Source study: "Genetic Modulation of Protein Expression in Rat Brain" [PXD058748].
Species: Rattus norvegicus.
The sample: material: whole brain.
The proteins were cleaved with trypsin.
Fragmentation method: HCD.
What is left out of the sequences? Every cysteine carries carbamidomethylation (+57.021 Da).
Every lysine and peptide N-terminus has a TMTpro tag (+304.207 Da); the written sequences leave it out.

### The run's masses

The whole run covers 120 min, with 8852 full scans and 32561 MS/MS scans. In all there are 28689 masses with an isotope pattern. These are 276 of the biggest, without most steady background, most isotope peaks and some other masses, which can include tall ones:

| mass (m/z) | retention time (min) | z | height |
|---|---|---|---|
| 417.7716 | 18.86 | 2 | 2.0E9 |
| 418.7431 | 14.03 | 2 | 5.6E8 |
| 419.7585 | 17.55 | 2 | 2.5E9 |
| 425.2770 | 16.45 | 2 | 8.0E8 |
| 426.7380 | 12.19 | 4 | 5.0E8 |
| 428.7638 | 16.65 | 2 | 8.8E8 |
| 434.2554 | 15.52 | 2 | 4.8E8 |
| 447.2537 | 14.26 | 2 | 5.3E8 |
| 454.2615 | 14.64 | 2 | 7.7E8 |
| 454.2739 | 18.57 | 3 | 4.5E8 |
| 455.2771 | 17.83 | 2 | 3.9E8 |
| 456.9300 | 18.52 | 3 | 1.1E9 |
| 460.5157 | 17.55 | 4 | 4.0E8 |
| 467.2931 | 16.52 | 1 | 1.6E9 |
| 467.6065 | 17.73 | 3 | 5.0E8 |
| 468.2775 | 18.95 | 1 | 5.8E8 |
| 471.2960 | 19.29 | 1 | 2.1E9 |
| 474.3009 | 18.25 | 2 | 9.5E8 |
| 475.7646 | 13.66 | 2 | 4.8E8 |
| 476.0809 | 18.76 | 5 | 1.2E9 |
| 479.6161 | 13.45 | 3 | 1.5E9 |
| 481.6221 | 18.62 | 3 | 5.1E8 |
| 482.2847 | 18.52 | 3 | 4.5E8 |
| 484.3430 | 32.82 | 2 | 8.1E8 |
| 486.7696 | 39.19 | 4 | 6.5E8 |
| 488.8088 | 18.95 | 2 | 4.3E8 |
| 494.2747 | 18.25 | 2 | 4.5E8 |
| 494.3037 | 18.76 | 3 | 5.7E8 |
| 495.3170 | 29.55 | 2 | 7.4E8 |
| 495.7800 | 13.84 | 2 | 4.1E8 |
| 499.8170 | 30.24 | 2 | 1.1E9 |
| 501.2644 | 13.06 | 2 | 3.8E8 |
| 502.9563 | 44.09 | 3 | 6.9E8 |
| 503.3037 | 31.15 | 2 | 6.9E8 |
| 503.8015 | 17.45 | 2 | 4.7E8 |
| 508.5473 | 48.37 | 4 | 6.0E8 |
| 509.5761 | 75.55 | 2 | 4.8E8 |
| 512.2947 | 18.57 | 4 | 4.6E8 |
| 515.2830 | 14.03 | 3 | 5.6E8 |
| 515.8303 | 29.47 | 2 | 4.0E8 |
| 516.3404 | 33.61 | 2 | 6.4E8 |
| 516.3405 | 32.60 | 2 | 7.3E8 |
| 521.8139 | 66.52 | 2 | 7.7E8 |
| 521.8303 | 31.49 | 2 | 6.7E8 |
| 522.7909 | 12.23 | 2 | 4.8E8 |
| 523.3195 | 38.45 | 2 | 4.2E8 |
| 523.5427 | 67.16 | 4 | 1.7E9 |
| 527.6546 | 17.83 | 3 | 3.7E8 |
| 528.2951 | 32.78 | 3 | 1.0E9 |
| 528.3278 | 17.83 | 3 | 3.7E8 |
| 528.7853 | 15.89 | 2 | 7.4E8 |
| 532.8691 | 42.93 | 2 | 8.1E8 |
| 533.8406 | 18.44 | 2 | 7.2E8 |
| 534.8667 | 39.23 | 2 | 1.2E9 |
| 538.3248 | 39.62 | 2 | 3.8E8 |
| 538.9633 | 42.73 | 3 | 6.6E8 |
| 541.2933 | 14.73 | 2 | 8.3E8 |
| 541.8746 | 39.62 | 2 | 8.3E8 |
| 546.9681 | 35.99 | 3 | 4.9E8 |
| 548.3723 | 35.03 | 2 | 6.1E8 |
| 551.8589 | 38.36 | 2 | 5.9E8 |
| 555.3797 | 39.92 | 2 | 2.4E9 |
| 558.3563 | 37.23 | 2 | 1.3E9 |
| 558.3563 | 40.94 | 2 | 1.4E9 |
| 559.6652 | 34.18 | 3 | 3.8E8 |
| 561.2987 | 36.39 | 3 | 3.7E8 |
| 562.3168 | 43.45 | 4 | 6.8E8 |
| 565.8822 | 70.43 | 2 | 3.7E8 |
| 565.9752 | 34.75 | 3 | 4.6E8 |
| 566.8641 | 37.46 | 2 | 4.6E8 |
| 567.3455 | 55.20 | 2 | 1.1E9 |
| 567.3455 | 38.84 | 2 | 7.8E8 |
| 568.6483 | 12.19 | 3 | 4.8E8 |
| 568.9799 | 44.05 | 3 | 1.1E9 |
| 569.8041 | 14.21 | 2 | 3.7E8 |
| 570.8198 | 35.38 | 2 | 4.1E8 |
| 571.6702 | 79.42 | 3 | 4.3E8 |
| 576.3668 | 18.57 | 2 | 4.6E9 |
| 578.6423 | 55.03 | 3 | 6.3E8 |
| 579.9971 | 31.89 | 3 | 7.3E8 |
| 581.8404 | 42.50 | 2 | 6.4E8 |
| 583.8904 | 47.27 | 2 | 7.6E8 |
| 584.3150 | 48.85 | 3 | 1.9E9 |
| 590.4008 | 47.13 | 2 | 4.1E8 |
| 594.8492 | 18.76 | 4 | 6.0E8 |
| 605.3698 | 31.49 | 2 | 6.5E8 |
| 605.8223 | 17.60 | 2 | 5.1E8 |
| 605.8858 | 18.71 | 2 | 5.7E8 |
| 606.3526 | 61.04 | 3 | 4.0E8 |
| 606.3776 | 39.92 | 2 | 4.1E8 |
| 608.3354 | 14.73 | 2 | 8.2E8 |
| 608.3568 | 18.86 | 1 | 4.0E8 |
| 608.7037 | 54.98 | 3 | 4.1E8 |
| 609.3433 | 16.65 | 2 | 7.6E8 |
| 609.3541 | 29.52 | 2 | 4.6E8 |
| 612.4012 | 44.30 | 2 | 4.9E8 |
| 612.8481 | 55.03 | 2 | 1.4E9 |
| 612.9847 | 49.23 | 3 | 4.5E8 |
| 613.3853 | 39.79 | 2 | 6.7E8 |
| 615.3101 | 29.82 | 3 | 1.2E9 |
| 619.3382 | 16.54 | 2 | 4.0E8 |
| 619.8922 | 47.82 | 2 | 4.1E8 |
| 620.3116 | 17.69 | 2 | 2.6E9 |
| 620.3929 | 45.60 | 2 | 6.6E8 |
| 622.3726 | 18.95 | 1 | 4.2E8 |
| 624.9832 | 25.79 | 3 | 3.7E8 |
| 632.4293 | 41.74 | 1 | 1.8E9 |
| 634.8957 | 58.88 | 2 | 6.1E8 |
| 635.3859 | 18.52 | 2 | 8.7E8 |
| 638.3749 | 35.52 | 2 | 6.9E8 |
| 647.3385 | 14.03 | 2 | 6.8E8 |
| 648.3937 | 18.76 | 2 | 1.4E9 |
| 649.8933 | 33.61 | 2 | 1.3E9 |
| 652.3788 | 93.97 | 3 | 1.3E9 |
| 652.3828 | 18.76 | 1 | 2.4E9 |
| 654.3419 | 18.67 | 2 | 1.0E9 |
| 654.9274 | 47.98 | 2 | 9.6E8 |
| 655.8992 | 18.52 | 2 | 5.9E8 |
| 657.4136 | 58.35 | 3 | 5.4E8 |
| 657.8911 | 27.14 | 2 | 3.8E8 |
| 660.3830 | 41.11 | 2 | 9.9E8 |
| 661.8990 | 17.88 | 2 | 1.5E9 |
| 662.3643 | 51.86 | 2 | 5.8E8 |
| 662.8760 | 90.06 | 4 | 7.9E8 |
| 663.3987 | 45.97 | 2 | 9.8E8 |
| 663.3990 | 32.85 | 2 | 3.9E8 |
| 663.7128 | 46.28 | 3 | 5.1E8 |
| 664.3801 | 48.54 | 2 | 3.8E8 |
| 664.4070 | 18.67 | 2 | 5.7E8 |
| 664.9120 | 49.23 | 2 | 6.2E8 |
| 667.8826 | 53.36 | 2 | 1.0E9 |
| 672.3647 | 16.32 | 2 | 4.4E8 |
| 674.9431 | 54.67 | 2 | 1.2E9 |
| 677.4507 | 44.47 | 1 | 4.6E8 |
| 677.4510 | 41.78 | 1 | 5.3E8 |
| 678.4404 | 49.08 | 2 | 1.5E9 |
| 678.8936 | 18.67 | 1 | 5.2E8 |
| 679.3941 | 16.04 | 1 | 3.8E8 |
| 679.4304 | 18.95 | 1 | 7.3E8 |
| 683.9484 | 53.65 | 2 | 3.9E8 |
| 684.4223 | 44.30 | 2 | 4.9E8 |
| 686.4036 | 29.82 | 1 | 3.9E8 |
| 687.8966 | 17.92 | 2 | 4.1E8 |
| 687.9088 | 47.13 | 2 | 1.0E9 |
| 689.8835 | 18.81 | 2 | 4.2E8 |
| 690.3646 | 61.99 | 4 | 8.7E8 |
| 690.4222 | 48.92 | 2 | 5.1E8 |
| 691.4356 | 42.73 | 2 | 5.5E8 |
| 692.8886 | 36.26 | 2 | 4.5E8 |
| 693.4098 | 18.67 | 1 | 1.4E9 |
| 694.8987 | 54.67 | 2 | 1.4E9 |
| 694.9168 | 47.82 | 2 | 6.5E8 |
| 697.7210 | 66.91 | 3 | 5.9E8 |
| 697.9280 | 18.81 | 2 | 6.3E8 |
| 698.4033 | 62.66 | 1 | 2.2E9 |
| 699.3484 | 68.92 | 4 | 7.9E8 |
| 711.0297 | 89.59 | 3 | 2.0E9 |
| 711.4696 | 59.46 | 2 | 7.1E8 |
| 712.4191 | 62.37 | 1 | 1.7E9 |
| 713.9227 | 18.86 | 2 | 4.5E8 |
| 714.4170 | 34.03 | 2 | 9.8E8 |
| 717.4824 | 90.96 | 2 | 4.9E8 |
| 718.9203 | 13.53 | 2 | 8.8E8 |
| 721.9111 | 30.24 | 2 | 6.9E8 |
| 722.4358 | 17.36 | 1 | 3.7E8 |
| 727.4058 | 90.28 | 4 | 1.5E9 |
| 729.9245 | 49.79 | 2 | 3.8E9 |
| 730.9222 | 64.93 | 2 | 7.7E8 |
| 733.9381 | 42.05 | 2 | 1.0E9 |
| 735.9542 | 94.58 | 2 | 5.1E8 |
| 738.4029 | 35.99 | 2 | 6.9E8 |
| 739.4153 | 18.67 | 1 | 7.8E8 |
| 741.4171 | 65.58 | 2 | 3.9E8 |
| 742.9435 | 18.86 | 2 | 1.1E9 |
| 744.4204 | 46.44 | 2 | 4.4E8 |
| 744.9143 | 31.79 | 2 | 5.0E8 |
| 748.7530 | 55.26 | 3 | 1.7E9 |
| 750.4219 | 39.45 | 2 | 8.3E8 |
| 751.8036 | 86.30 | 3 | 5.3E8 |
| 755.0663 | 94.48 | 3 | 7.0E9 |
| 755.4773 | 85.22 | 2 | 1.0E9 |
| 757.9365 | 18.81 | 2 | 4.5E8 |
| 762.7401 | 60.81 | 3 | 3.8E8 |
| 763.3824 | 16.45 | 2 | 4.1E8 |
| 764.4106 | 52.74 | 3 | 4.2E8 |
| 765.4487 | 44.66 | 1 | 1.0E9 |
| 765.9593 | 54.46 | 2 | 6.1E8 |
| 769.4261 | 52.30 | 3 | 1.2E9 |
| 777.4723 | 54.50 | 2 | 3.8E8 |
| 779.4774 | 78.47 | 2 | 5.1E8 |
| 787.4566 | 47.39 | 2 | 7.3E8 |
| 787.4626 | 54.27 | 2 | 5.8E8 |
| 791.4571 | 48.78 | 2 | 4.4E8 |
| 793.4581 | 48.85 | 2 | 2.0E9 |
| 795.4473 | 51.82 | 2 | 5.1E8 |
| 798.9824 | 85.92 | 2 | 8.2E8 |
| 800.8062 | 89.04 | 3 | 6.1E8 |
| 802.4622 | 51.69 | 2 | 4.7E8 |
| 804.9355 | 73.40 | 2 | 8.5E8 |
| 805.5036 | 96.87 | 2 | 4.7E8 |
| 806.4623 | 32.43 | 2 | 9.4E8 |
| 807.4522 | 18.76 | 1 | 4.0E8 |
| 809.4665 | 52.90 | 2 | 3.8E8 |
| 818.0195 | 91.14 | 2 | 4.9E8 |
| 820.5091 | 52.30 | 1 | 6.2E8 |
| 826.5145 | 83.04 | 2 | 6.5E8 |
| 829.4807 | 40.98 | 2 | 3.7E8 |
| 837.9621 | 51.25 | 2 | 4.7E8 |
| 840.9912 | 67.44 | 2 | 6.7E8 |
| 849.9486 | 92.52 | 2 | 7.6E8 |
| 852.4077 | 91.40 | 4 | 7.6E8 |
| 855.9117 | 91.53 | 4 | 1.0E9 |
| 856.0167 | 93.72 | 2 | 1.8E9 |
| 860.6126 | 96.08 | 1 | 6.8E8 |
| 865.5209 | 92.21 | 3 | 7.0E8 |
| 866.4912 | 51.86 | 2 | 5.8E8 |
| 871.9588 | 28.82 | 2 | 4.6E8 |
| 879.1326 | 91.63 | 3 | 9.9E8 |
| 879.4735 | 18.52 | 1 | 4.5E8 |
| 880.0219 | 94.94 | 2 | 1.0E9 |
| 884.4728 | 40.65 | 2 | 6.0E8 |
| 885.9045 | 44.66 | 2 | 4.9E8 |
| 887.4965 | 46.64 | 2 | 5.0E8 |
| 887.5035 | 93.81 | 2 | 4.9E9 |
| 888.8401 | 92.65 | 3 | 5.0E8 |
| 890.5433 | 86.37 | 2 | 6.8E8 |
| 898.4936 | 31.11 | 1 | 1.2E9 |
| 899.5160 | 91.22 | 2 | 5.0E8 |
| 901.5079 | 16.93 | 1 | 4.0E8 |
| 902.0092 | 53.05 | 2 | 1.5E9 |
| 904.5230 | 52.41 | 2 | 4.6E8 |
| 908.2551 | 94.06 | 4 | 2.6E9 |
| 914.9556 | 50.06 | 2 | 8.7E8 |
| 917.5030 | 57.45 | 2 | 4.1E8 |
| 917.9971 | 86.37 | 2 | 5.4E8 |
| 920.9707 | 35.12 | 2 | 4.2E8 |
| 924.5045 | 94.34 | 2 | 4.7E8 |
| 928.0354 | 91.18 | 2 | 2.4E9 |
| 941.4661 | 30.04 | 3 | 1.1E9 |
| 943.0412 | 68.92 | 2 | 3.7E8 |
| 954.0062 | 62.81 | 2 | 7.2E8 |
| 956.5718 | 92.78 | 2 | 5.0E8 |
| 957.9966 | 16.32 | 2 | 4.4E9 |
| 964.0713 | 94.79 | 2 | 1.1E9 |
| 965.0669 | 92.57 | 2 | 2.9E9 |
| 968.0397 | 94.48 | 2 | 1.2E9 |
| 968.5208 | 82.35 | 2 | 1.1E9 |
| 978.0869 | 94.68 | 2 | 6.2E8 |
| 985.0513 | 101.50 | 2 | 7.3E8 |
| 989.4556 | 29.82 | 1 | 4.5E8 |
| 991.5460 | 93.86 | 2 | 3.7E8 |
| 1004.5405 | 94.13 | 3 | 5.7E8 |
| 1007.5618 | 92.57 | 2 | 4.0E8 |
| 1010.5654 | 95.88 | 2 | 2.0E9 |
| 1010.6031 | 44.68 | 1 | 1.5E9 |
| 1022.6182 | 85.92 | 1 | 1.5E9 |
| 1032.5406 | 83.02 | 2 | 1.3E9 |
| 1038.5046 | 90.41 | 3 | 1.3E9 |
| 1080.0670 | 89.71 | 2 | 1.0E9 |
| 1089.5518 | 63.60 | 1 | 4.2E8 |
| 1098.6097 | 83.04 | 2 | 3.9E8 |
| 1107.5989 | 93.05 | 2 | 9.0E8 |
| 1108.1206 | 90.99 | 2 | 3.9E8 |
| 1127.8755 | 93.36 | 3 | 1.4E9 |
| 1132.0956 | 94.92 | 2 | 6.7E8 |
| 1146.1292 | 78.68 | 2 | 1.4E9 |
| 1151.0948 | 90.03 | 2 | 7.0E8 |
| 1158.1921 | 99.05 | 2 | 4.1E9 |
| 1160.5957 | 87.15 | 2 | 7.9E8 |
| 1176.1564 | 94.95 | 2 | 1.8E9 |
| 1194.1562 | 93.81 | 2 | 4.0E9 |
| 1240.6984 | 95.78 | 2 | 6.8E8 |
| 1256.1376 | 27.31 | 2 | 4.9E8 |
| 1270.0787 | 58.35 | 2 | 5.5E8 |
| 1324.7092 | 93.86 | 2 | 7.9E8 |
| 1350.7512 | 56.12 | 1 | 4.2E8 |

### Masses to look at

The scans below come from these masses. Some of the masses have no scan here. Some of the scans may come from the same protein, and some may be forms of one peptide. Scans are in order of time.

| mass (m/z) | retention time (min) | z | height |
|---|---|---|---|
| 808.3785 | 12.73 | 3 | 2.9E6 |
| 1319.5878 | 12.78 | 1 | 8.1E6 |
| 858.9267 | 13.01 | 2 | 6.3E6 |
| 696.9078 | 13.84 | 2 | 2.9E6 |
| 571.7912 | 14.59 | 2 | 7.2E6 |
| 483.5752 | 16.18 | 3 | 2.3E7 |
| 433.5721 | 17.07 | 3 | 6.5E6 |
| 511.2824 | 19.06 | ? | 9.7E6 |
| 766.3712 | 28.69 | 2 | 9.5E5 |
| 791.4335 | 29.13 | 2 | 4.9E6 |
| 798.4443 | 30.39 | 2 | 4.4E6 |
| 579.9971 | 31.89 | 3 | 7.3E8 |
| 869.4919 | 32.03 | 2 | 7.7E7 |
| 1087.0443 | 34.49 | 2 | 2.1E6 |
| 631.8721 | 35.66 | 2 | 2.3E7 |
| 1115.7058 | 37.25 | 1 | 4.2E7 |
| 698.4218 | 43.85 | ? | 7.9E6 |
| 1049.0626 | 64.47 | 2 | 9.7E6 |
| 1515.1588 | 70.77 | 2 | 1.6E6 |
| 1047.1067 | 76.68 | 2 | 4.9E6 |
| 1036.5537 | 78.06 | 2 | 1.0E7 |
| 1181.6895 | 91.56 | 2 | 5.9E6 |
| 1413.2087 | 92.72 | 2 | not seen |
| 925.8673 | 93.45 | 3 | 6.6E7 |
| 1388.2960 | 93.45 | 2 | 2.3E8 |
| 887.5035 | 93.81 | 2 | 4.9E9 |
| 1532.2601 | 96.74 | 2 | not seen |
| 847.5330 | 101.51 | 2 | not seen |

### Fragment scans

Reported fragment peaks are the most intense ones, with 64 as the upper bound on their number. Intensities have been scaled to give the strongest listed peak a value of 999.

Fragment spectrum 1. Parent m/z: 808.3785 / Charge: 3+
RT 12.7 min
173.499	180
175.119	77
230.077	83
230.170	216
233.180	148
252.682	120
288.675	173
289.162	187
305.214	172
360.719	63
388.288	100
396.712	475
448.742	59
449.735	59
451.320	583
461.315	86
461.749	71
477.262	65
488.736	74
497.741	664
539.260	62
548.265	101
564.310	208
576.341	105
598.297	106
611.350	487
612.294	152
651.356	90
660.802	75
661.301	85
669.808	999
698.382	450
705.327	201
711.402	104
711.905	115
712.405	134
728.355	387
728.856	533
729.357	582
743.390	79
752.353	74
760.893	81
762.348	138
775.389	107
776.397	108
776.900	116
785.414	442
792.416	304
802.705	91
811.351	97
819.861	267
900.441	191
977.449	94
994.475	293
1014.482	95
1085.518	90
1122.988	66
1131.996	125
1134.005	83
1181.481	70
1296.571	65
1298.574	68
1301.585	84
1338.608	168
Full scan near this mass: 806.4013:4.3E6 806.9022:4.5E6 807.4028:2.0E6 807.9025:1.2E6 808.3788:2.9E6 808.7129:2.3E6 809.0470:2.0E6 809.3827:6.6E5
Assigned peaks:
mz,ion
451.320,y1
611.350,y2
698.382,y3
785.414,y4
900.441,y5
1014.482,y6
1085.518,y7
461.315,b1
576.341,b2
288.675,b2++
792.416,b4
396.712,b4++
994.475,b6
497.741,b6++
548.265,b7++
612.294,b8++
1338.608,b9
669.808,b9++
705.327,b10++
762.348,b11++
819.861,b12++
775.389,b4-NH3
977.449,b6-NH3
488.736,b6-H2O++
539.260,b7-H2O++
660.802,b9-H2O++
661.301,b9-NH3++
811.351,b12-NH3++
802.705,parent-NH3+++
230.077,int ND
305.214,cleaved tag
776.397,b4-NH3 iso1
Top hit: RDTDSDTQDANDSSCK
Confidence: very strong
Not ruled out: none
Source protein: Disks large-associated protein 4 (Dlgap4, P97839)

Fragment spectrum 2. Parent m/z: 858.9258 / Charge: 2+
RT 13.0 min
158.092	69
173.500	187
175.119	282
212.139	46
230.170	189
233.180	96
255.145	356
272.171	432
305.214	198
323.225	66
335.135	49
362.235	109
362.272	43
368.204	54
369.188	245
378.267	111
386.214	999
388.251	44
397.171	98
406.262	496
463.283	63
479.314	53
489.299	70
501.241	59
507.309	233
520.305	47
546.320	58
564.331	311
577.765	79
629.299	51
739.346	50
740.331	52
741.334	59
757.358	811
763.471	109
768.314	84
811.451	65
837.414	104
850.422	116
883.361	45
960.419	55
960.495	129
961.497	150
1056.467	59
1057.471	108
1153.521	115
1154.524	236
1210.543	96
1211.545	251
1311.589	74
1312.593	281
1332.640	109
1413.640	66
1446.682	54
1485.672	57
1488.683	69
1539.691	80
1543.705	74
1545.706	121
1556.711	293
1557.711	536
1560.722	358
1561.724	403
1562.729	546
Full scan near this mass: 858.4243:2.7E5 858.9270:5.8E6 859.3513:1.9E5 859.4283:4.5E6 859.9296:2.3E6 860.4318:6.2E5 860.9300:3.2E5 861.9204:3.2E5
Assigned peaks:
mz,ion
175.119,y1
272.171,y2
386.214,y3
501.241,y4
629.299,y5
757.358,y6
1056.467,y9
1153.521,y10
1210.543,y11
1311.589,y12
406.262,b1
507.309,b2
564.331,b3
960.495,b7
158.092,y1-NH3
255.145,y2-NH3
368.204,y3-H2O
369.188,y3-NH3
739.346,y6-H2O
740.331,y6-NH3
489.299,b2-H2O
546.320,b3-H2O
378.267,a1
479.314,a2
397.171,int PPSD
305.214,cleaved tag
961.497,b7 iso1
Top hit: TTGPPSDQQDNPR
Confidence: very strong
Not ruled out: none
Source protein: Neuferricin (Cyb5d2, Q6AY62)

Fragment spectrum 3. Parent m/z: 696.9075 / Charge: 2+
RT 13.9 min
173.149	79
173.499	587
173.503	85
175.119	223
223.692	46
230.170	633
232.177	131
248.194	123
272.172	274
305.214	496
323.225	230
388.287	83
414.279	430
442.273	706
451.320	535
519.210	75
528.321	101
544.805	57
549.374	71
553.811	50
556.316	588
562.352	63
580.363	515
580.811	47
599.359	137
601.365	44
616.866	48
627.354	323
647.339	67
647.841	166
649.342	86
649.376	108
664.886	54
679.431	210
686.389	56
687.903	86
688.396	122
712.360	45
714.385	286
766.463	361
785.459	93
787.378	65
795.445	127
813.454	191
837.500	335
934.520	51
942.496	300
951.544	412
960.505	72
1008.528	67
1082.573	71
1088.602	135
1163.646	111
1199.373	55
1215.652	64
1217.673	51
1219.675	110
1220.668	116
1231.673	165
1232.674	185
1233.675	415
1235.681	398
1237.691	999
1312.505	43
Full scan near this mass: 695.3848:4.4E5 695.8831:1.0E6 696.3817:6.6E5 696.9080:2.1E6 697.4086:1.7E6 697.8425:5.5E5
Assigned peaks:
mz,ion
451.320,y1
580.363,y2
679.431,y3
766.463,y4
837.500,y5
951.544,y6
442.273,b1
556.316,b2
627.354,b3
714.385,b4
813.454,b5
942.496,b6
562.352,y2-H2O
934.520,y6-NH3
795.445,b5-H2O
414.279,a1
528.321,a2
599.359,a3
686.389,a4
785.459,a5
687.903,parent-H2O++
688.396,parent-NH3++
305.214,cleaved tag
Top hit: HNASVEK
Confidence: strong
Not ruled out: none
Source protein: 3',5'-cyclic-AMP phosphodiesterase 4D (Pde4d, P14270)

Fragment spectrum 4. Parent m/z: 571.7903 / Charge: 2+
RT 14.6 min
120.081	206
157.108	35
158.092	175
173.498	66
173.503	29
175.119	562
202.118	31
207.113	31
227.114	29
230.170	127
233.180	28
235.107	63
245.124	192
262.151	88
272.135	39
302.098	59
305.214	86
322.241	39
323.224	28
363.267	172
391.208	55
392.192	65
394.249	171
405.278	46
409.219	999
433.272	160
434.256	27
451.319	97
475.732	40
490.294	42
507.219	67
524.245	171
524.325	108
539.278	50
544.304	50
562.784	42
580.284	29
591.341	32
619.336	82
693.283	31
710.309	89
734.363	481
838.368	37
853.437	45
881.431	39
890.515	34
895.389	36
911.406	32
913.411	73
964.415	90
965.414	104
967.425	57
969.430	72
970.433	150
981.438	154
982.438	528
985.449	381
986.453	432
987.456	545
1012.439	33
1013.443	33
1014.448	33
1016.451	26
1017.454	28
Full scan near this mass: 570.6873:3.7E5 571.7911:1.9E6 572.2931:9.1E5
Assigned peaks:
mz,ion
175.119,y1
262.151,y2
409.219,y3
524.245,y4
710.309,y6
433.272,b1
490.294,b2
619.336,b3
734.363,b4
881.431,b5
157.108,y1-H2O
158.092,y1-NH3
245.124,y2-NH3
391.208,y3-H2O
392.192,y3-NH3
507.219,y4-NH3
693.283,y6-NH3
405.278,a1
591.341,a3
853.437,a5
562.784,parent-H2O++
207.113,int FS-CO
235.107,int FS
302.098,int GED
120.081,imm(F)
305.214,cleaved tag
Top hit: QGEDFSR
Confidence: strong
Not ruled out: none
Source protein: Golgi integral membrane protein 4 (Golim4, Q5BJK8)

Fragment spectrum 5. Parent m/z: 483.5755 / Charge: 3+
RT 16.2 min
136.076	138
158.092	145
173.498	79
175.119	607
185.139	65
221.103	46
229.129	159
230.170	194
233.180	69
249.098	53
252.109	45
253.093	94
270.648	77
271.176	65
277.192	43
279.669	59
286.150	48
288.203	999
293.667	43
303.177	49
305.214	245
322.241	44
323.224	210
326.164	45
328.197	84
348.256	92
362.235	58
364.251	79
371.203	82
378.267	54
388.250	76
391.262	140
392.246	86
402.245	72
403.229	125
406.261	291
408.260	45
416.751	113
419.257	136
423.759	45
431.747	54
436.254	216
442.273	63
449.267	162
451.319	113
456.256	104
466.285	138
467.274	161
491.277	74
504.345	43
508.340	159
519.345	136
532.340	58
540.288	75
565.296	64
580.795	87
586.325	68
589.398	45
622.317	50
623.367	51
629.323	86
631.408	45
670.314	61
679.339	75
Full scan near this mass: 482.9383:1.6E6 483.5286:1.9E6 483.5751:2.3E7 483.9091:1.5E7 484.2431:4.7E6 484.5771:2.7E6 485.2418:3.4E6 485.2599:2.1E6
Assigned peaks:
mz,ion
175.119,y1
288.203,y2
403.229,y3
540.288,y4
270.648,y4++
436.254,b1
565.296,b2
622.317,b3
679.339,b4
158.092,y1-NH3
271.176,y2-NH3
326.164,y5-H2O++
408.260,a1
305.214,cleaved tag
Top hit: MEGGTEHDLR
Confidence: very strong
Not ruled out: none
Source protein: Arsenite-resistance protein 2 (Srrt, A0A8I6AM26)

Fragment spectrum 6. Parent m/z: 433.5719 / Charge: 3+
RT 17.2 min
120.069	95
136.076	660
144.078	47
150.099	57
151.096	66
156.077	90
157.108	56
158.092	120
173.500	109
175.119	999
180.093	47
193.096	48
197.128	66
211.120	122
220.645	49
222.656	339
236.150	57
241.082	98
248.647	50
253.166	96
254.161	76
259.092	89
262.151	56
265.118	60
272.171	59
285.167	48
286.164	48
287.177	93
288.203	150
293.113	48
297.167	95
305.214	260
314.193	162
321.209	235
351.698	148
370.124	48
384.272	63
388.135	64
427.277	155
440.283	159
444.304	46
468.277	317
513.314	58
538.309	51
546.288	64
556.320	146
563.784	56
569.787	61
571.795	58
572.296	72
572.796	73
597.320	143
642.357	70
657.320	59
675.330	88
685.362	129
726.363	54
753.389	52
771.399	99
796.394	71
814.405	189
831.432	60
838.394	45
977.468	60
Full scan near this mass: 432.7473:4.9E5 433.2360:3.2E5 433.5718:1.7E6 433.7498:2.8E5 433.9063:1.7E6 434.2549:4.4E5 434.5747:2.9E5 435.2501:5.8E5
Assigned peaks:
mz,ion
175.119,y1
444.304,y3
222.656,y3++
287.177,y4++
351.698,y5++
831.432,y6
468.277,b1
597.320,b2
726.363,b3
157.108,y1-H2O
158.092,y1-NH3
314.193,y2-NH3
427.277,y3-NH3
556.320,y4-NH3
685.362,y5-NH3
814.405,y6-NH3
440.283,a1
241.082,int EE-H2O
259.092,int EE
370.124,int EEE-H2O
388.135,int EEE
136.076,imm(Y)
305.214,cleaved tag
Top hit: YEEEIRR
Confidence: strong
Not ruled out: none
Source protein: Kinesin family member 5A (Kif5a, A0A0G2K0Q2)

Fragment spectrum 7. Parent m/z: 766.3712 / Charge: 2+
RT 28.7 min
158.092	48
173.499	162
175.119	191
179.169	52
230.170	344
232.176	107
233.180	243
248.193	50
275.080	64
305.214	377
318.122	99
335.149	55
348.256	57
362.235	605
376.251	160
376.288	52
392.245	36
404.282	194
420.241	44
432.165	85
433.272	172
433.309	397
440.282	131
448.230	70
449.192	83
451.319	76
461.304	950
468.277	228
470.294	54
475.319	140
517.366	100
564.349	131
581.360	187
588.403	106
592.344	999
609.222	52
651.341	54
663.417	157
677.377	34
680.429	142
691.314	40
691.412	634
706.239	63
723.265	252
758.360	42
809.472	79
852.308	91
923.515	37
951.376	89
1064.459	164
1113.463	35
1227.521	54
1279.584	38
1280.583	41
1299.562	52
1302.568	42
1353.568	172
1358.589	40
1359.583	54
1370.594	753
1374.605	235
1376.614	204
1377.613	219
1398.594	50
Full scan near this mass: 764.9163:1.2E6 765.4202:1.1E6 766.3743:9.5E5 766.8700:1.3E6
Assigned peaks:
mz,ion
175.119,y1
335.149,y2
449.192,y3
609.222,y4
723.265,y5
852.308,y6
951.376,y7
1064.459,y8
468.277,b1
581.360,b2
680.429,b3
809.472,b4
923.515,b5
158.092,y1-NH3
318.122,y2-NH3
432.165,y3-NH3
706.239,y5-NH3
440.282,a1
305.214,cleaved tag
Top hit: YLVENCNCR
Confidence: weak
Not ruled out: YIVENCNCR - weak
Source protein: Acid-sensing ion channel 1 (Asic1, P55926) (or a close relative)

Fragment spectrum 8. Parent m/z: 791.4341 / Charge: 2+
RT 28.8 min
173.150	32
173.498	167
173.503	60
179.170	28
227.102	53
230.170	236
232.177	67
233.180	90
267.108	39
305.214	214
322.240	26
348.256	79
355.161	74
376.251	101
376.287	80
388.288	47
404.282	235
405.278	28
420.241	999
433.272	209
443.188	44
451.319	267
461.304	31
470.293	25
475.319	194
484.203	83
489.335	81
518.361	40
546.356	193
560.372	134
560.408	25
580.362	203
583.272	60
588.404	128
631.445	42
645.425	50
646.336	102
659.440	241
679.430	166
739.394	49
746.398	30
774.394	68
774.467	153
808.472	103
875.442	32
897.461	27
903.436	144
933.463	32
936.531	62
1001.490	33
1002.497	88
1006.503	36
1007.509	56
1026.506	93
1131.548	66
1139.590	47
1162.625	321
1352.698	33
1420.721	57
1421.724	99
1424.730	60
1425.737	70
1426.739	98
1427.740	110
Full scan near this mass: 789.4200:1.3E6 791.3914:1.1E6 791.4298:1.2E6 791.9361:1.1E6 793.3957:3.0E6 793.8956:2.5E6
Assigned peaks:
mz,ion
451.319,y1
580.362,y2
679.430,y3
808.472,y4
936.531,y5
1162.625,y7
420.241,b1
646.336,b3
774.394,b4
903.436,b5
1002.497,b6
1131.548,b7
746.398,a4
875.442,a5
355.161,int PEQ
484.203,int PEQE
583.272,int PEQEV
305.214,cleaved tag
Top hit: DPEQEVEK
Confidence: very strong
Not ruled out: none
Source protein: Arsenite-resistance protein 2 (Srrt, A0A8I6AM26)

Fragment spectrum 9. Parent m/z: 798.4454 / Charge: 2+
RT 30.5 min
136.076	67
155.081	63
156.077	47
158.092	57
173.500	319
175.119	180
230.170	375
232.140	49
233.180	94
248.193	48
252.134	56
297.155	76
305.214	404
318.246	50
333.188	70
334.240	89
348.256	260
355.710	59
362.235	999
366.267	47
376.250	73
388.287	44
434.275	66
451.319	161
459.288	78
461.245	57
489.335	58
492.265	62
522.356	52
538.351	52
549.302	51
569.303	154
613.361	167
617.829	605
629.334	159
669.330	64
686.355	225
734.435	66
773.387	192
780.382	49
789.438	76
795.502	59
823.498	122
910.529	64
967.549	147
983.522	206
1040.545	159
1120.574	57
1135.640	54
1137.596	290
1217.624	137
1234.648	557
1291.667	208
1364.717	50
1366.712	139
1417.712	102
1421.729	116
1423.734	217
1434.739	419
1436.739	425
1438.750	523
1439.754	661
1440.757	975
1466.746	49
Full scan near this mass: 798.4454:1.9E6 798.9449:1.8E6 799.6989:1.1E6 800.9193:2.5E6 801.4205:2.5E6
Assigned peaks:
mz,ion
175.119,y1
232.140,y2
333.188,y3
461.245,y4
629.334,y6
686.355,y7
773.387,y8
983.522,y10
492.265,y10++
1040.545,y11
1137.596,y12
569.303,y12++
1234.648,y13
617.829,y13++
362.235,b1
459.288,b2
613.361,b4
823.498,b6
910.529,b7
967.549,b8
1135.640,b10
158.092,y1-NH3
669.330,y7-NH3
1120.574,y12-NH3
1217.624,y13-NH3
334.240,a1
795.502,a6
789.438,parent-H2O++
155.081,int PG
252.134,int PPG
297.155,int PAQ
549.302,int PPGPLS
305.214,cleaved tag
Top hit: GPPGPLSGPAQTGR
Confidence: very strong
Not ruled out: none
Source protein: Apoptosis-associated tyrosine kinase (Aatk, A0ABK0M0C0)

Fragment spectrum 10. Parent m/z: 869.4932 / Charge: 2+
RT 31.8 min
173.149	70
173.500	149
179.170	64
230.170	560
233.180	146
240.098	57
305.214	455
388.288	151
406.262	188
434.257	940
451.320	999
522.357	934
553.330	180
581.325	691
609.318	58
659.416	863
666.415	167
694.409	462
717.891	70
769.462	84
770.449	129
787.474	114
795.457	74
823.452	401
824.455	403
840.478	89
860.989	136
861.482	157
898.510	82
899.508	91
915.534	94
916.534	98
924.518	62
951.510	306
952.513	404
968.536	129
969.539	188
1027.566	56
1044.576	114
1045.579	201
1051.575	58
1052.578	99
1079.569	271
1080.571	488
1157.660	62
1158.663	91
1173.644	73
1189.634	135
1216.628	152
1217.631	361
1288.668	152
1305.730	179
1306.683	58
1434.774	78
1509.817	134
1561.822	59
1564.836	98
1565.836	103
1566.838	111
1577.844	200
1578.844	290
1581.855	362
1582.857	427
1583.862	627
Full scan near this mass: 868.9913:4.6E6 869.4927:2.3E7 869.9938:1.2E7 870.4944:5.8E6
Assigned peaks:
mz,ion
451.320,y1
522.357,y2
659.416,y3
787.474,y4
915.534,y5
1044.576,y6
1157.660,y7
434.257,b1
581.325,b2
694.409,b3
823.452,b4
951.510,b5
1079.569,b6
1216.628,b7
769.462,y4-H2O
770.449,y4-NH3
898.510,y5-NH3
406.262,a1
553.330,a2
666.415,a3
795.457,a4
1051.575,a6
305.214,cleaved tag
824.455,b4 iso1
899.508,y5-NH3 iso1
916.534,y5 iso1
Top hit: EFIEQQHAK
Confidence: very strong
Not ruled out: none
Source protein: NADH dehydrogenase [ubiquinone] 1 beta subcomplex subunit 10 (Ndufb10, A6HCX0)

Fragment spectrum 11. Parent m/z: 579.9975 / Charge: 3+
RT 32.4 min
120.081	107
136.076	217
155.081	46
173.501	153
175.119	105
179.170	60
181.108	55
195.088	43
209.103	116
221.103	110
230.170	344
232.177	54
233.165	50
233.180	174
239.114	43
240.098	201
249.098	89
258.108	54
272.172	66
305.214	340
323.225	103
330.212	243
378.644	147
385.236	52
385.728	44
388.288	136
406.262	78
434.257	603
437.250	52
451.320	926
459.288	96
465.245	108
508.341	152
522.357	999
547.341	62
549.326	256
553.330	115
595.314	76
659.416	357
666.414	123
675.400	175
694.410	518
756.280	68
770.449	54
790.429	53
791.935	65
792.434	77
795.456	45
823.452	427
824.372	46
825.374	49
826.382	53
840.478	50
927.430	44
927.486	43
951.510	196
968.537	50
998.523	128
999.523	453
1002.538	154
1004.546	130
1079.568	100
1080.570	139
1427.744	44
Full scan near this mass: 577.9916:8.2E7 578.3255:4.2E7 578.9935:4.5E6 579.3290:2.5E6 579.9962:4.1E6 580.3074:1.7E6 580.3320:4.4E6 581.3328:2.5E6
Same neutral mass as scan 10, at another charge. Shared peaks include scan 10's b1, b3, b4, b5, b6, y1, y2 and y3.
Assigned peaks:
mz,ion
451.320,y1
522.357,y2
659.416,y3
330.212,y3++
434.257,b1
694.410,b3
823.452,b4
951.510,b5
1079.568,b6
770.449,y4-NH3
385.728,y4-NH3++
406.262,a1
553.330,a2
666.414,a3
795.456,a4
181.108,int HA-CO
209.103,int HA
240.098,int EQ-H2O
258.108,int EQ
120.081,imm(F)
305.214,cleaved tag
Top hit: EFIEQQHAK
Confidence: very strong
Not ruled out: none
Source protein: NADH dehydrogenase [ubiquinone] 1 beta subcomplex subunit 10 (Ndufb10, A6HCX0)

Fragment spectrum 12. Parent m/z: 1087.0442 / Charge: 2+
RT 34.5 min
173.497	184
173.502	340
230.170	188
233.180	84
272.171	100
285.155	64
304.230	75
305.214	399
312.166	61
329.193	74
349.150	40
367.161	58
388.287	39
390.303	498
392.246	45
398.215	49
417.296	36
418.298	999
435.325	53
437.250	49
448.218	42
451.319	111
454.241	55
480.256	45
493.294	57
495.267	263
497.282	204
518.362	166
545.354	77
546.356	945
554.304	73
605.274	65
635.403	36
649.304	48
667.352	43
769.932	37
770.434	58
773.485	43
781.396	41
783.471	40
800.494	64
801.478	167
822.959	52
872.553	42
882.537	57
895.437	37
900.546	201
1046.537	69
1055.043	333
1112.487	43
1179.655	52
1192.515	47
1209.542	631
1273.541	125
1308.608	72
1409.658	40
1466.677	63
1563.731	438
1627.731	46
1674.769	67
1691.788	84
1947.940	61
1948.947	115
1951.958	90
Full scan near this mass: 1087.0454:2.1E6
Assigned peaks:
mz,ion
272.171,y2
329.193,y3
497.282,y5
1273.541,y12
1627.731,y16
418.298,b1
546.356,b2
801.478,b5
900.546,b6
312.166,y3-NH3
480.256,y5-NH3
667.352,y7-CH4SO
781.396,y8-CH4SO
895.437,y9-CH4SO
1112.487,y11-CH4SO
1209.542,y12-CH4SO
1308.608,y13-CH4SO
1409.658,y14-CH4SO
1466.677,y15-CH4SO
1563.731,y16-CH4SO
1691.788,y17-CH4SO
783.471,b5-H2O
882.537,b6-H2O
390.303,a1
518.362,a2
773.485,a5
872.553,a6
1055.043,parent-CH4SO++
305.214,cleaved tag
Top hit: IQPGTVPGCNNSM[Oxidation]PAGPR
Confidence: strong
Not ruled out: none
Source protein: Phospholipid phosphatase-related protein type 4 (Plppr4, Q7TMB7)

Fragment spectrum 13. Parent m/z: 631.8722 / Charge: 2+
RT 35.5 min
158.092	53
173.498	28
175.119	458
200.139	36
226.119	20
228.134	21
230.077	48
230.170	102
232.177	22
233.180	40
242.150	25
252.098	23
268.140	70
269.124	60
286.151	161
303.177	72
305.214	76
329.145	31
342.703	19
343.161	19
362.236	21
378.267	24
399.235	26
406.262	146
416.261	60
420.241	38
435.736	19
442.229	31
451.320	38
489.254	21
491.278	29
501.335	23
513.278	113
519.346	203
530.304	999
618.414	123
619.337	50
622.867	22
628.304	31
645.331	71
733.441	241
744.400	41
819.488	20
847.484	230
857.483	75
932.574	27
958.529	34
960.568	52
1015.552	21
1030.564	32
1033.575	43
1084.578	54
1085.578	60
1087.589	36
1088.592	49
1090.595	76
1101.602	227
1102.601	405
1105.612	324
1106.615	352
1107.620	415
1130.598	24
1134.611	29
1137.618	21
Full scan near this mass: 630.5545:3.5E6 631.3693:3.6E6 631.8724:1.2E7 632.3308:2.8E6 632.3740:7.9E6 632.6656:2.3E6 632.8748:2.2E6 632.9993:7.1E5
Assigned peaks:
mz,ion
175.119,y1
303.177,y2
416.261,y3
530.304,y4
645.331,y5
744.400,y6
857.483,y7
406.262,b1
519.346,b2
618.414,b3
733.441,b4
847.484,b5
960.568,b6
158.092,y1-NH3
286.151,y2-NH3
399.235,y3-NH3
513.278,y4-NH3
628.304,y5-NH3
420.241,y7-H2O++
501.335,b2-H2O
378.267,a1
819.488,a5
932.574,a6
622.867,parent-H2O++
200.139,int NI-CO
228.134,int NI
230.077,int DN
242.150,int IQ
329.145,int VDN
343.161,int DNI
442.229,int LVDN
305.214,cleaved tag
Top hit: TLVDNIQR
Confidence: very strong
Not ruled out: none
Source protein: Phosphatidylinositol 3,4,5-trisphosphate-dependent Rac exchanger 1 protein (Prex1, A0A8I6GLR6)

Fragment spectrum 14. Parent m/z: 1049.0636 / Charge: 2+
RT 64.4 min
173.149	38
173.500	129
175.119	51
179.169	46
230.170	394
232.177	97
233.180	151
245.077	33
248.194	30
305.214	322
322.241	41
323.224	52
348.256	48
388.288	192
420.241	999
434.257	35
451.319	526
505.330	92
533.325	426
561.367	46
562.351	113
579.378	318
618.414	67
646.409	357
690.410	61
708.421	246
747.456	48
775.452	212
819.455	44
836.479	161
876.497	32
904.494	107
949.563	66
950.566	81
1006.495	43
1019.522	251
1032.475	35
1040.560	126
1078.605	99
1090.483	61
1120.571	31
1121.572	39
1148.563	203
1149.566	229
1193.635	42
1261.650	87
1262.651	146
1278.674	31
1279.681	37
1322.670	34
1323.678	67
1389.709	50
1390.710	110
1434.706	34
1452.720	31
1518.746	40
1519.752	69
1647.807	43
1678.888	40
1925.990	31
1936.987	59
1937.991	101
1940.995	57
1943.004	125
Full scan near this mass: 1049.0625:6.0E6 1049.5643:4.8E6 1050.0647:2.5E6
Assigned peaks:
mz,ion
451.319,y1
579.378,y2
708.421,y3
836.479,y4
949.563,y5
1078.605,y6
1193.635,y7
1322.670,y8
420.241,b1
533.325,b2
646.409,b3
775.452,b4
904.494,b5
1019.522,b6
1148.563,b7
1261.650,b8
1389.709,b9
1518.746,b10
561.367,y2-H2O
562.351,y2-NH3
690.410,y3-H2O
819.455,y4-NH3
505.330,a2
618.414,a3
747.456,a4
876.497,a5
1120.571,a7
245.077,int ED
305.214,cleaved tag
1121.572,a7 iso1
1149.566,b7 iso1
1519.752,b10 iso1
Top hit: DLLEEDELQEQK
Confidence: very strong
Not ruled out: none
Source protein: Tyrosine-protein phosphatase non-receptor type 23 (Ptpn23, O88902)

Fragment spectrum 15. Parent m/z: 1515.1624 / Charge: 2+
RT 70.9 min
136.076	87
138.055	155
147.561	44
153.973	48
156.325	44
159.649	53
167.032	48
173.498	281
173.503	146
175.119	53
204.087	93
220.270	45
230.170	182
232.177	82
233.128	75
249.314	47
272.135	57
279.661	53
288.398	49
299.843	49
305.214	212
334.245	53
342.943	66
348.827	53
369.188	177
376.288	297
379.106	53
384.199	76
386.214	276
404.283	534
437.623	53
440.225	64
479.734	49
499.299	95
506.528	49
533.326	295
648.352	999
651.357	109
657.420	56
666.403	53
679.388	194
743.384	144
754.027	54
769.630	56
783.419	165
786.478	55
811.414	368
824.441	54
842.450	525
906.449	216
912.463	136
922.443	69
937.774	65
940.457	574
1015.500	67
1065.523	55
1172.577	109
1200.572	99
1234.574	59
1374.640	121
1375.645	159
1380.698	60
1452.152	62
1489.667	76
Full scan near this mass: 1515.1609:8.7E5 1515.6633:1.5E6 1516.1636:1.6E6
Assigned peaks:
mz,ion
175.119,y1
386.214,y3
499.299,y4
743.384,y6
906.449,y7
404.283,b1
533.326,b2
648.352,b3
811.414,b4
940.457,b5
1200.572,b7
272.135,y2-NH3
369.188,y3-NH3
679.388,y6-CH4SO
842.450,y7-CH4SO
922.443,b5-H2O
376.288,a1
783.419,a4
912.463,a5
1172.577,a7
136.076,imm(Y)
305.214,cleaved tag
Top hit: VEDYEPYPDDGM[Oxidation]GYGDYPM[Oxidation]LPNR
Confidence: very strong
Not ruled out: none
Source protein: NADH dehydrogenase [ubiquinone] 1 beta subcomplex subunit 8, mitochondrial (Ndufb8, B2RYS8)

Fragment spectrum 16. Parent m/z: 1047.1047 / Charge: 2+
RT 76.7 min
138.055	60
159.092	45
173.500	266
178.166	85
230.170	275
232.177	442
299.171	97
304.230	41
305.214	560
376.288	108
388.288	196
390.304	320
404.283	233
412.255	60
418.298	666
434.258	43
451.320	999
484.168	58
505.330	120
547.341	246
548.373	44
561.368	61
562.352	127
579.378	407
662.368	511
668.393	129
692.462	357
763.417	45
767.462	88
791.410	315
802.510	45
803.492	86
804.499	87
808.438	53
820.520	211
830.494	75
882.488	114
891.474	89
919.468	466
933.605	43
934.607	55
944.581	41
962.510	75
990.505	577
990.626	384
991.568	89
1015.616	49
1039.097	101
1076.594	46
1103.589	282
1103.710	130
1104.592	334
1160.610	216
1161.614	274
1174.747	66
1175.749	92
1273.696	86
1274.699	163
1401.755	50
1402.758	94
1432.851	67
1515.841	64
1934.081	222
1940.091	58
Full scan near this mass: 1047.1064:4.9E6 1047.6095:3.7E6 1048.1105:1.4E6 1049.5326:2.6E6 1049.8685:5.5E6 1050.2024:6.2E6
Assigned peaks:
mz,ion
451.320,y1
579.378,y2
692.462,y3
820.520,y4
933.605,y5
990.626,y6
1103.710,y7
1174.747,y8
418.298,b1
547.341,b2
662.368,b3
791.410,b4
919.468,b5
990.505,b6
1103.589,b7
1160.610,b8
1273.696,b9
1401.755,b10
561.368,y2-H2O
562.352,y2-NH3
802.510,y4-H2O
803.492,y4-NH3
390.304,a1
763.417,a4
891.474,a5
962.510,a6
299.171,int GIQ
412.255,int IGIQ
305.214,cleaved tag
804.499,y4-NH3 iso1
1104.592,b7 iso1
1161.614,b8 iso1
1175.749,y8 iso1
Top hit: IEDEQAIGIQLQK
Confidence: very strong
Not ruled out: none
Source protein: Myosin-2 (Myh2, G3V6E1)

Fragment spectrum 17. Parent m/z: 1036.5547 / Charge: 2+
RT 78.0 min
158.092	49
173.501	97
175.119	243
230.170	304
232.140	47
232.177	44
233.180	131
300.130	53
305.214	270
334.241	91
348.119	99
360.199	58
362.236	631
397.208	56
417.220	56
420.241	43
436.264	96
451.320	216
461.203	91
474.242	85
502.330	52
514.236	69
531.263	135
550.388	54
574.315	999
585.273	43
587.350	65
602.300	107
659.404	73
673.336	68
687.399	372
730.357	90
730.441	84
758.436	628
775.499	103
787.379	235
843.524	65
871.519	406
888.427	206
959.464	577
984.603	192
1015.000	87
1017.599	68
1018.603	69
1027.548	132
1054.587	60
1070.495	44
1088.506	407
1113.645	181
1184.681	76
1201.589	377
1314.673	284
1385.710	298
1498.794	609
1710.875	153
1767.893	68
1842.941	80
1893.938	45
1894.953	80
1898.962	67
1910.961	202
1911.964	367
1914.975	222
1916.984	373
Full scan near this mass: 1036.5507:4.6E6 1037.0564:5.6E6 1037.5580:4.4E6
Assigned peaks:
mz,ion
175.119,y1
232.140,y2
360.199,y4
417.220,y5
474.242,y6
531.263,y7
602.300,y8
673.336,y9
730.357,y10
787.379,y11
888.427,y12
959.464,y13
1088.506,y14
1201.589,y15
1314.673,y16
1385.710,y17
1498.794,y18
1710.875,y20
362.236,b1
574.315,b3
687.399,b4
758.436,b5
871.519,b6
984.603,b7
1113.645,b8
1184.681,b9
158.092,y1-NH3
514.236,y7-NH3
585.273,y8-NH3
1070.495,y14-H2O
334.241,a1
659.404,a4
730.441,a5
843.524,a6
1027.548,parent-H2O++
397.208,int PDLA
305.214,cleaved tag
Top hit: GPDLALLEATGGAAGGGGAGR
Confidence: very strong
Not ruled out: none
Source protein: PDIP1 (Kctd13, A6I9J0)

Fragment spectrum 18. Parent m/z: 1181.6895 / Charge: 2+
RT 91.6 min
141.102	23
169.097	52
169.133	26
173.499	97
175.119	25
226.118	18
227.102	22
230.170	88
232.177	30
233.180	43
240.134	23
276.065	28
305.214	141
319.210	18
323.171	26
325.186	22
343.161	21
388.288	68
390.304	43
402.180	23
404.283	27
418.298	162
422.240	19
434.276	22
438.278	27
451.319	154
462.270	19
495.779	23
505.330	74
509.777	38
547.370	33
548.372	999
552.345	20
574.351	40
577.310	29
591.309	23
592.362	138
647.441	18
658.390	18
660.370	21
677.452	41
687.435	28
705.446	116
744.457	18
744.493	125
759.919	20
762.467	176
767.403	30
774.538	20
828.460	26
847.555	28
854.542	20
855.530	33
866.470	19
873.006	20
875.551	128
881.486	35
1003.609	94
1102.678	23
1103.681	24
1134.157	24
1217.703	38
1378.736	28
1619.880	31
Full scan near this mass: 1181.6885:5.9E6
Assigned peaks:
mz,ion
451.319,y1
548.372,y2
647.441,y3
744.493,y4
418.298,b1
505.330,b2
592.362,b3
705.446,b4
762.467,b5
875.551,b6
1003.609,b7
1102.678,b8
1217.703,b9
855.530,y5-NH3
574.351,b3-H2O
687.435,b4-H2O
744.457,b5-H2O
390.304,a1
677.452,a4
847.555,a6
226.118,int QP
276.065,int DC
325.186,int QPV
343.161,int QVD
402.180,int CIQ
422.240,int QPVP
305.214,cleaved tag
1103.681,b8 iso1
Top hit: LSSIGIQVDCIQPVPK
Confidence: very strong
Not ruled out: none
Source protein: Disks large-associated protein 4 (Dlgap4, P97839)

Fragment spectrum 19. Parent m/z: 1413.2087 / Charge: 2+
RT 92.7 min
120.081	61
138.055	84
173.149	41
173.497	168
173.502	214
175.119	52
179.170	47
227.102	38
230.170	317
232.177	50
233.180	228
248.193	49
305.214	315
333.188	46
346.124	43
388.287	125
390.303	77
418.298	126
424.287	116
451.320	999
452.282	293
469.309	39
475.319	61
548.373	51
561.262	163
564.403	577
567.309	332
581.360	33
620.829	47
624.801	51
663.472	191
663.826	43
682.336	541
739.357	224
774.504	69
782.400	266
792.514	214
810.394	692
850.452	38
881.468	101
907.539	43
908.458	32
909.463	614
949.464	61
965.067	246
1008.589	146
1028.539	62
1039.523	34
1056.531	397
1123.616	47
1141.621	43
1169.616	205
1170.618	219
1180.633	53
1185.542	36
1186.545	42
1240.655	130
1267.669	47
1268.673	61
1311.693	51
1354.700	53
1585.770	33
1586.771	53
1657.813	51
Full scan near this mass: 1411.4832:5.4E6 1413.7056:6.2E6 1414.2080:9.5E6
Assigned peaks:
mz,ion
451.320,y1
564.403,y2
663.472,y3
792.514,y4
907.539,y5
1008.589,y6
1123.616,y7
1180.633,y8
1267.669,y9
1354.700,y10
1585.770,y12
452.282,b1
567.309,b2
682.336,b3
739.357,b4
810.394,b5
909.463,b6
1056.531,b7
1169.616,b8
1240.655,b9
1311.693,b10
774.504,y4-H2O
424.287,a1
782.400,a5
881.468,a6
1028.539,a7
1141.621,a8
346.124,int TDE
120.081,imm(F)
305.214,cleaved tag
1170.618,b8 iso1
1268.673,y9 iso1
1586.771,y12 iso1
Top hit: FDDGAVFLAACSSGDTDEVLK
Confidence: very strong
Not ruled out: none
Source protein: Protein phosphatase 1 regulatory subunit 12A (Ppp1r12a, Q10728)

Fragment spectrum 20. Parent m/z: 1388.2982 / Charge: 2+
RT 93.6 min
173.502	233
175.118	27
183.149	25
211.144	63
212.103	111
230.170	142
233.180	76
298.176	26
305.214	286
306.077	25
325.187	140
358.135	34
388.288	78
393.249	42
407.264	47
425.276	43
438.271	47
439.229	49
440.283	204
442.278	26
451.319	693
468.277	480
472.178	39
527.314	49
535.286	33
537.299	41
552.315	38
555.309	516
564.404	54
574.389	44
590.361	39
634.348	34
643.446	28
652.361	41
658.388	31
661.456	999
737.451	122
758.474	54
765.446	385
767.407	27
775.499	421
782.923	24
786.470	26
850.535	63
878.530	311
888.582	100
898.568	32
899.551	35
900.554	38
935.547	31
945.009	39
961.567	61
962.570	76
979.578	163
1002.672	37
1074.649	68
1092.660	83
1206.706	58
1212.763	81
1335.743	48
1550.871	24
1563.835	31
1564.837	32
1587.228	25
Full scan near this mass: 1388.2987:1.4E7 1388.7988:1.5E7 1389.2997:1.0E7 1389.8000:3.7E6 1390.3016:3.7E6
Assigned peaks:
mz,ion
451.319,y1
564.404,y2
661.456,y3
775.499,y4
888.582,y5
1212.763,y8
468.277,b1
555.309,b2
652.361,b3
765.446,b4
878.530,b5
979.578,b6
1092.660,b7
1206.706,b8
1335.743,b9
1563.835,b11
643.446,y3-H2O
758.474,y4-NH3
537.299,b2-H2O
634.348,b3-H2O
961.567,b6-H2O
1074.649,b7-H2O
440.283,a1
527.314,a2
737.451,a4
850.535,a5
183.149,int PL-CO
211.144,int PL
212.103,int NP
298.176,int SPL
325.187,int PNL
358.135,int NEN
425.276,int PLIT
438.271,int PNLI
439.229,int NPNL
472.178,int NENN
552.315,int PNLIN
305.214,cleaved tag
1564.837,b11 iso1
Top hit: YSPLITINENNPNLINPIK
Confidence: very strong
Not ruled out: none
Source protein: NADH-ubiquinone oxidoreductase chain 5 (Mt-nd5, P11661)

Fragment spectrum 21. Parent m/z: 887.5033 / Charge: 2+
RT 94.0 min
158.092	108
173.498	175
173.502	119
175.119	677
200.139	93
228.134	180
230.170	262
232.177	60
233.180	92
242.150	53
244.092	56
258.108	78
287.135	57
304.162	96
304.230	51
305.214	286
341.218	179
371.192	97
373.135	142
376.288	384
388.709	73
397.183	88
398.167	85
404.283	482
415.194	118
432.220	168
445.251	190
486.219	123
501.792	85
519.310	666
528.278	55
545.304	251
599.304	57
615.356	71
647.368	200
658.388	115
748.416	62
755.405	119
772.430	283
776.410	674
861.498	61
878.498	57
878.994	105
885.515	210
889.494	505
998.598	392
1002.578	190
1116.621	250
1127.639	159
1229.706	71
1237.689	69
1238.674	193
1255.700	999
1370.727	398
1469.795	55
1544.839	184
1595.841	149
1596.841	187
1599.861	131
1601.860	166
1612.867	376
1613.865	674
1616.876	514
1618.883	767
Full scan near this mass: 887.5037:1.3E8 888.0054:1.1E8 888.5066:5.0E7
Assigned peaks:
mz,ion
175.119,y1
304.162,y2
432.220,y3
545.304,y4
658.388,y5
772.430,y6
885.515,y7
998.598,y8
1127.639,y9
1255.700,y10
1370.727,y11
404.283,b1
519.310,b2
647.368,b3
776.410,b4
889.494,b5
1002.578,b6
1116.621,b7
1229.706,b8
158.092,y1-NH3
287.135,y2-NH3
415.194,y3-NH3
528.278,y4-NH3
755.405,y6-NH3
1237.689,y10-H2O
1238.674,y10-NH3
376.288,a1
748.416,a4
861.498,a5
878.498,parent-H2O++
878.994,parent-NH3++
200.139,int IN-CO
228.134,int IN
242.150,int IQ
244.092,int DQ
258.108,int QE
341.218,int IIN
371.192,int QEI
373.135,int DQE
486.219,int DQEI
305.214,cleaved tag
Top hit: VDQEIINIIQER
Confidence: very strong
Not ruled out: none
Source protein: NADH dehydrogenase [ubiquinone] 1 beta subcomplex subunit 10 (Ndufb10, A6HCX0)

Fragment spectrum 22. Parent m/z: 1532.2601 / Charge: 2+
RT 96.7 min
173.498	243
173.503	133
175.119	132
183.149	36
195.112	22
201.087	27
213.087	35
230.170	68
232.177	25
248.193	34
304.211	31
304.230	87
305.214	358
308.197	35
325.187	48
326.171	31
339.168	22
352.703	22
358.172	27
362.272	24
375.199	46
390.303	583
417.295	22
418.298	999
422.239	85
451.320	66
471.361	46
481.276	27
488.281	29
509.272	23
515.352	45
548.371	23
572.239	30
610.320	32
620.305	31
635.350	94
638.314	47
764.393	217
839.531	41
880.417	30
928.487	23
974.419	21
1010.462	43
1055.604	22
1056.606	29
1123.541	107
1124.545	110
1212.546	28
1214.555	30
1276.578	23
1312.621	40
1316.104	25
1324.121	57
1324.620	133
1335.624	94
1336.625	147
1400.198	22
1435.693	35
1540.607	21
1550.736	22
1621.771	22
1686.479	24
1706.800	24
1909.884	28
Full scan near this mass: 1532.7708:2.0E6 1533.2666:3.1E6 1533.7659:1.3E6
Assigned peaks:
mz,ion
175.119,y1
375.199,y3
488.281,y4
635.350,y5
764.393,y6
1010.462,y8
1123.541,y9
1335.624,y11
1706.800,y15
418.298,b1
515.352,b2
839.531,b5
1055.604,b7
358.172,y3-NH3
390.303,a1
195.112,int PP
201.087,int AE
213.087,int PD
308.197,int PPL
325.187,int PLN
326.171,int PDL
422.239,int PPLN
509.272,int PPLNS
572.239,int PDLMD
638.314,int PPLNSE
305.214,cleaved tag
1056.606,b7 iso1
1124.545,y9 iso1
1336.625,y11 iso1
Top hit: LPPLNSETGGSSANVPDLMDEFIAER
Confidence: very strong
Not ruled out: none
Source protein: Ral GTPase-activating protein subunit alpha-1 (Ralgapa1, O55007)

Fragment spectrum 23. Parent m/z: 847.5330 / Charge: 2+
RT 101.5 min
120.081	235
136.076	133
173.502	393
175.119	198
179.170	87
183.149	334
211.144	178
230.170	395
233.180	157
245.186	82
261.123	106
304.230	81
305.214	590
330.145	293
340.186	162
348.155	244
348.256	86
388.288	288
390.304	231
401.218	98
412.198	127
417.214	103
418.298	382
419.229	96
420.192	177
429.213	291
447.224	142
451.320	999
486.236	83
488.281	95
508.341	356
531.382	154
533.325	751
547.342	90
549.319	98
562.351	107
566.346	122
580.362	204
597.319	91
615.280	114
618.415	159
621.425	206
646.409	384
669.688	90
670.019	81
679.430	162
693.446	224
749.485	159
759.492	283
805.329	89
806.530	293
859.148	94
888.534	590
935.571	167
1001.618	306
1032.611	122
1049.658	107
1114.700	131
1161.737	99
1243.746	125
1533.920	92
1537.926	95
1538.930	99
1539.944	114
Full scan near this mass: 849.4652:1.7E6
Assigned peaks:
mz,ion
451.320,y1
580.362,y2
693.446,y3
806.530,y4
935.571,y5
1161.737,y7
418.298,b1
533.325,b2
646.409,b3
759.492,b4
888.534,b5
1001.618,b6
1114.700,b7
1243.746,b8
562.351,y2-H2O
390.304,a1
618.415,a3
305.214,cleaved tag
Top hit: LDILELLEK
Confidence: very strong
Not ruled out: none
Source protein: Origin recognition complex subunit 4 (Orc4, Q6P9Z8)

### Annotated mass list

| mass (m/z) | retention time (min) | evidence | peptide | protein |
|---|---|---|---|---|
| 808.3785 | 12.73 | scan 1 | RDTDSDTQDANDSSCK | Dlgap4 |
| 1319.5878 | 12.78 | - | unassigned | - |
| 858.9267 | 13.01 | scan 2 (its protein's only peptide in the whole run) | TTGPPSDQQDNPR | Cyb5d2 (rests on one peptide) |
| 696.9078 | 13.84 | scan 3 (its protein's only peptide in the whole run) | HNASVEK | Pde4d (rests on one peptide) |
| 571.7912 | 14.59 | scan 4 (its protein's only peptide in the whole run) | QGEDFSR | Golim4 (rests on one peptide) |
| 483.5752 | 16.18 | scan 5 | MEGGTEHDLR | Srrt |
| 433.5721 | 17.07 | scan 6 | YEEEIRR | Kif5a |
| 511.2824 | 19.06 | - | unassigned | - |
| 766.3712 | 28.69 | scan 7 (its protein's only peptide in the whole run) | YLVENCNCR (I or L uncertain) | Asic1 (or a close relative) (rests on one peptide) |
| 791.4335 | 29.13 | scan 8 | DPEQEVEK | Srrt |
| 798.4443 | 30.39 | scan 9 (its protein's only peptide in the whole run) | GPPGPLSGPAQTGR | Aatk (rests on one peptide) |
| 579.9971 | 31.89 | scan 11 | EFIEQQHAK | Ndufb10 |
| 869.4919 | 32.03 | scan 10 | EFIEQQHAK | Ndufb10 |
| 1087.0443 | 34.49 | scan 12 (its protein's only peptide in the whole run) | IQPGTVPGCNNSM[Oxidation]PAGPR | Plppr4 (rests on one peptide) |
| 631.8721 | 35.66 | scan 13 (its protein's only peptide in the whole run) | TLVDNIQR | Prex1 (rests on one peptide) |
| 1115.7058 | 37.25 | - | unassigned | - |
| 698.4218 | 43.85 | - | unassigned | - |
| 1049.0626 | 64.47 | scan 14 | DLLEEDELQEQK | Ptpn23 |
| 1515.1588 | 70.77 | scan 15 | VEDYEPYPDDGM[Oxidation]GYGDYPM[Oxidation]LPNR | Ndufb8 |
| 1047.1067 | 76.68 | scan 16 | IEDEQAIGIQLQK | Myh2 |
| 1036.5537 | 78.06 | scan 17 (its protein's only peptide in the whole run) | GPDLALLEATGGAAGGGGAGR | Kctd13 (rests on one peptide) |
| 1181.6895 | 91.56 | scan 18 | LSSIGIQVDCIQPVPK | Dlgap4 |
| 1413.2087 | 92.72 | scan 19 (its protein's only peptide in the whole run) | FDDGAVFLAACSSGDTDEVLK | Ppp1r12a (rests on one peptide) |
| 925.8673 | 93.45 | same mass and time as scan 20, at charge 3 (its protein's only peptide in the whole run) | YSPLITINENNPNLINPIK | Mt-nd5 (rests on one peptide) |
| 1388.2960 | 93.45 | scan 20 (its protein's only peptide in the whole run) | YSPLITINENNPNLINPIK | Mt-nd5 (rests on one peptide) |
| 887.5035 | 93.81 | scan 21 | VDQEIINIIQER | Ndufb10 |
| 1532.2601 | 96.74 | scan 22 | LPPLNSETGGSSANVPDLMDEFIAER | Ralgapa1 |
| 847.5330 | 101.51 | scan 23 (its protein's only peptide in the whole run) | LDILELLEK | Orc4 (rests on one peptide) |

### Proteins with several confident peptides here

- Scans 1 and 18: 2 peptides of Disks large-associated protein 4 (Dlgap4, P97839). These scans cover residues 664-679 and 712-727 of its 992 residues.
- Scans 5 and 8: 2 peptides of Arsenite-resistance protein 2 (Srrt, A0A8I6AM26). These scans cover residues 257-266 and 691-698 of its 874 residues.
- Scans 10, 11 and 21: 2 peptides of NADH dehydrogenase [ubiquinone] 1 beta subcomplex subunit 10 (Ndufb10, A6HCX0). These scans cover residues 50-58 and 98-109 of its 176 residues.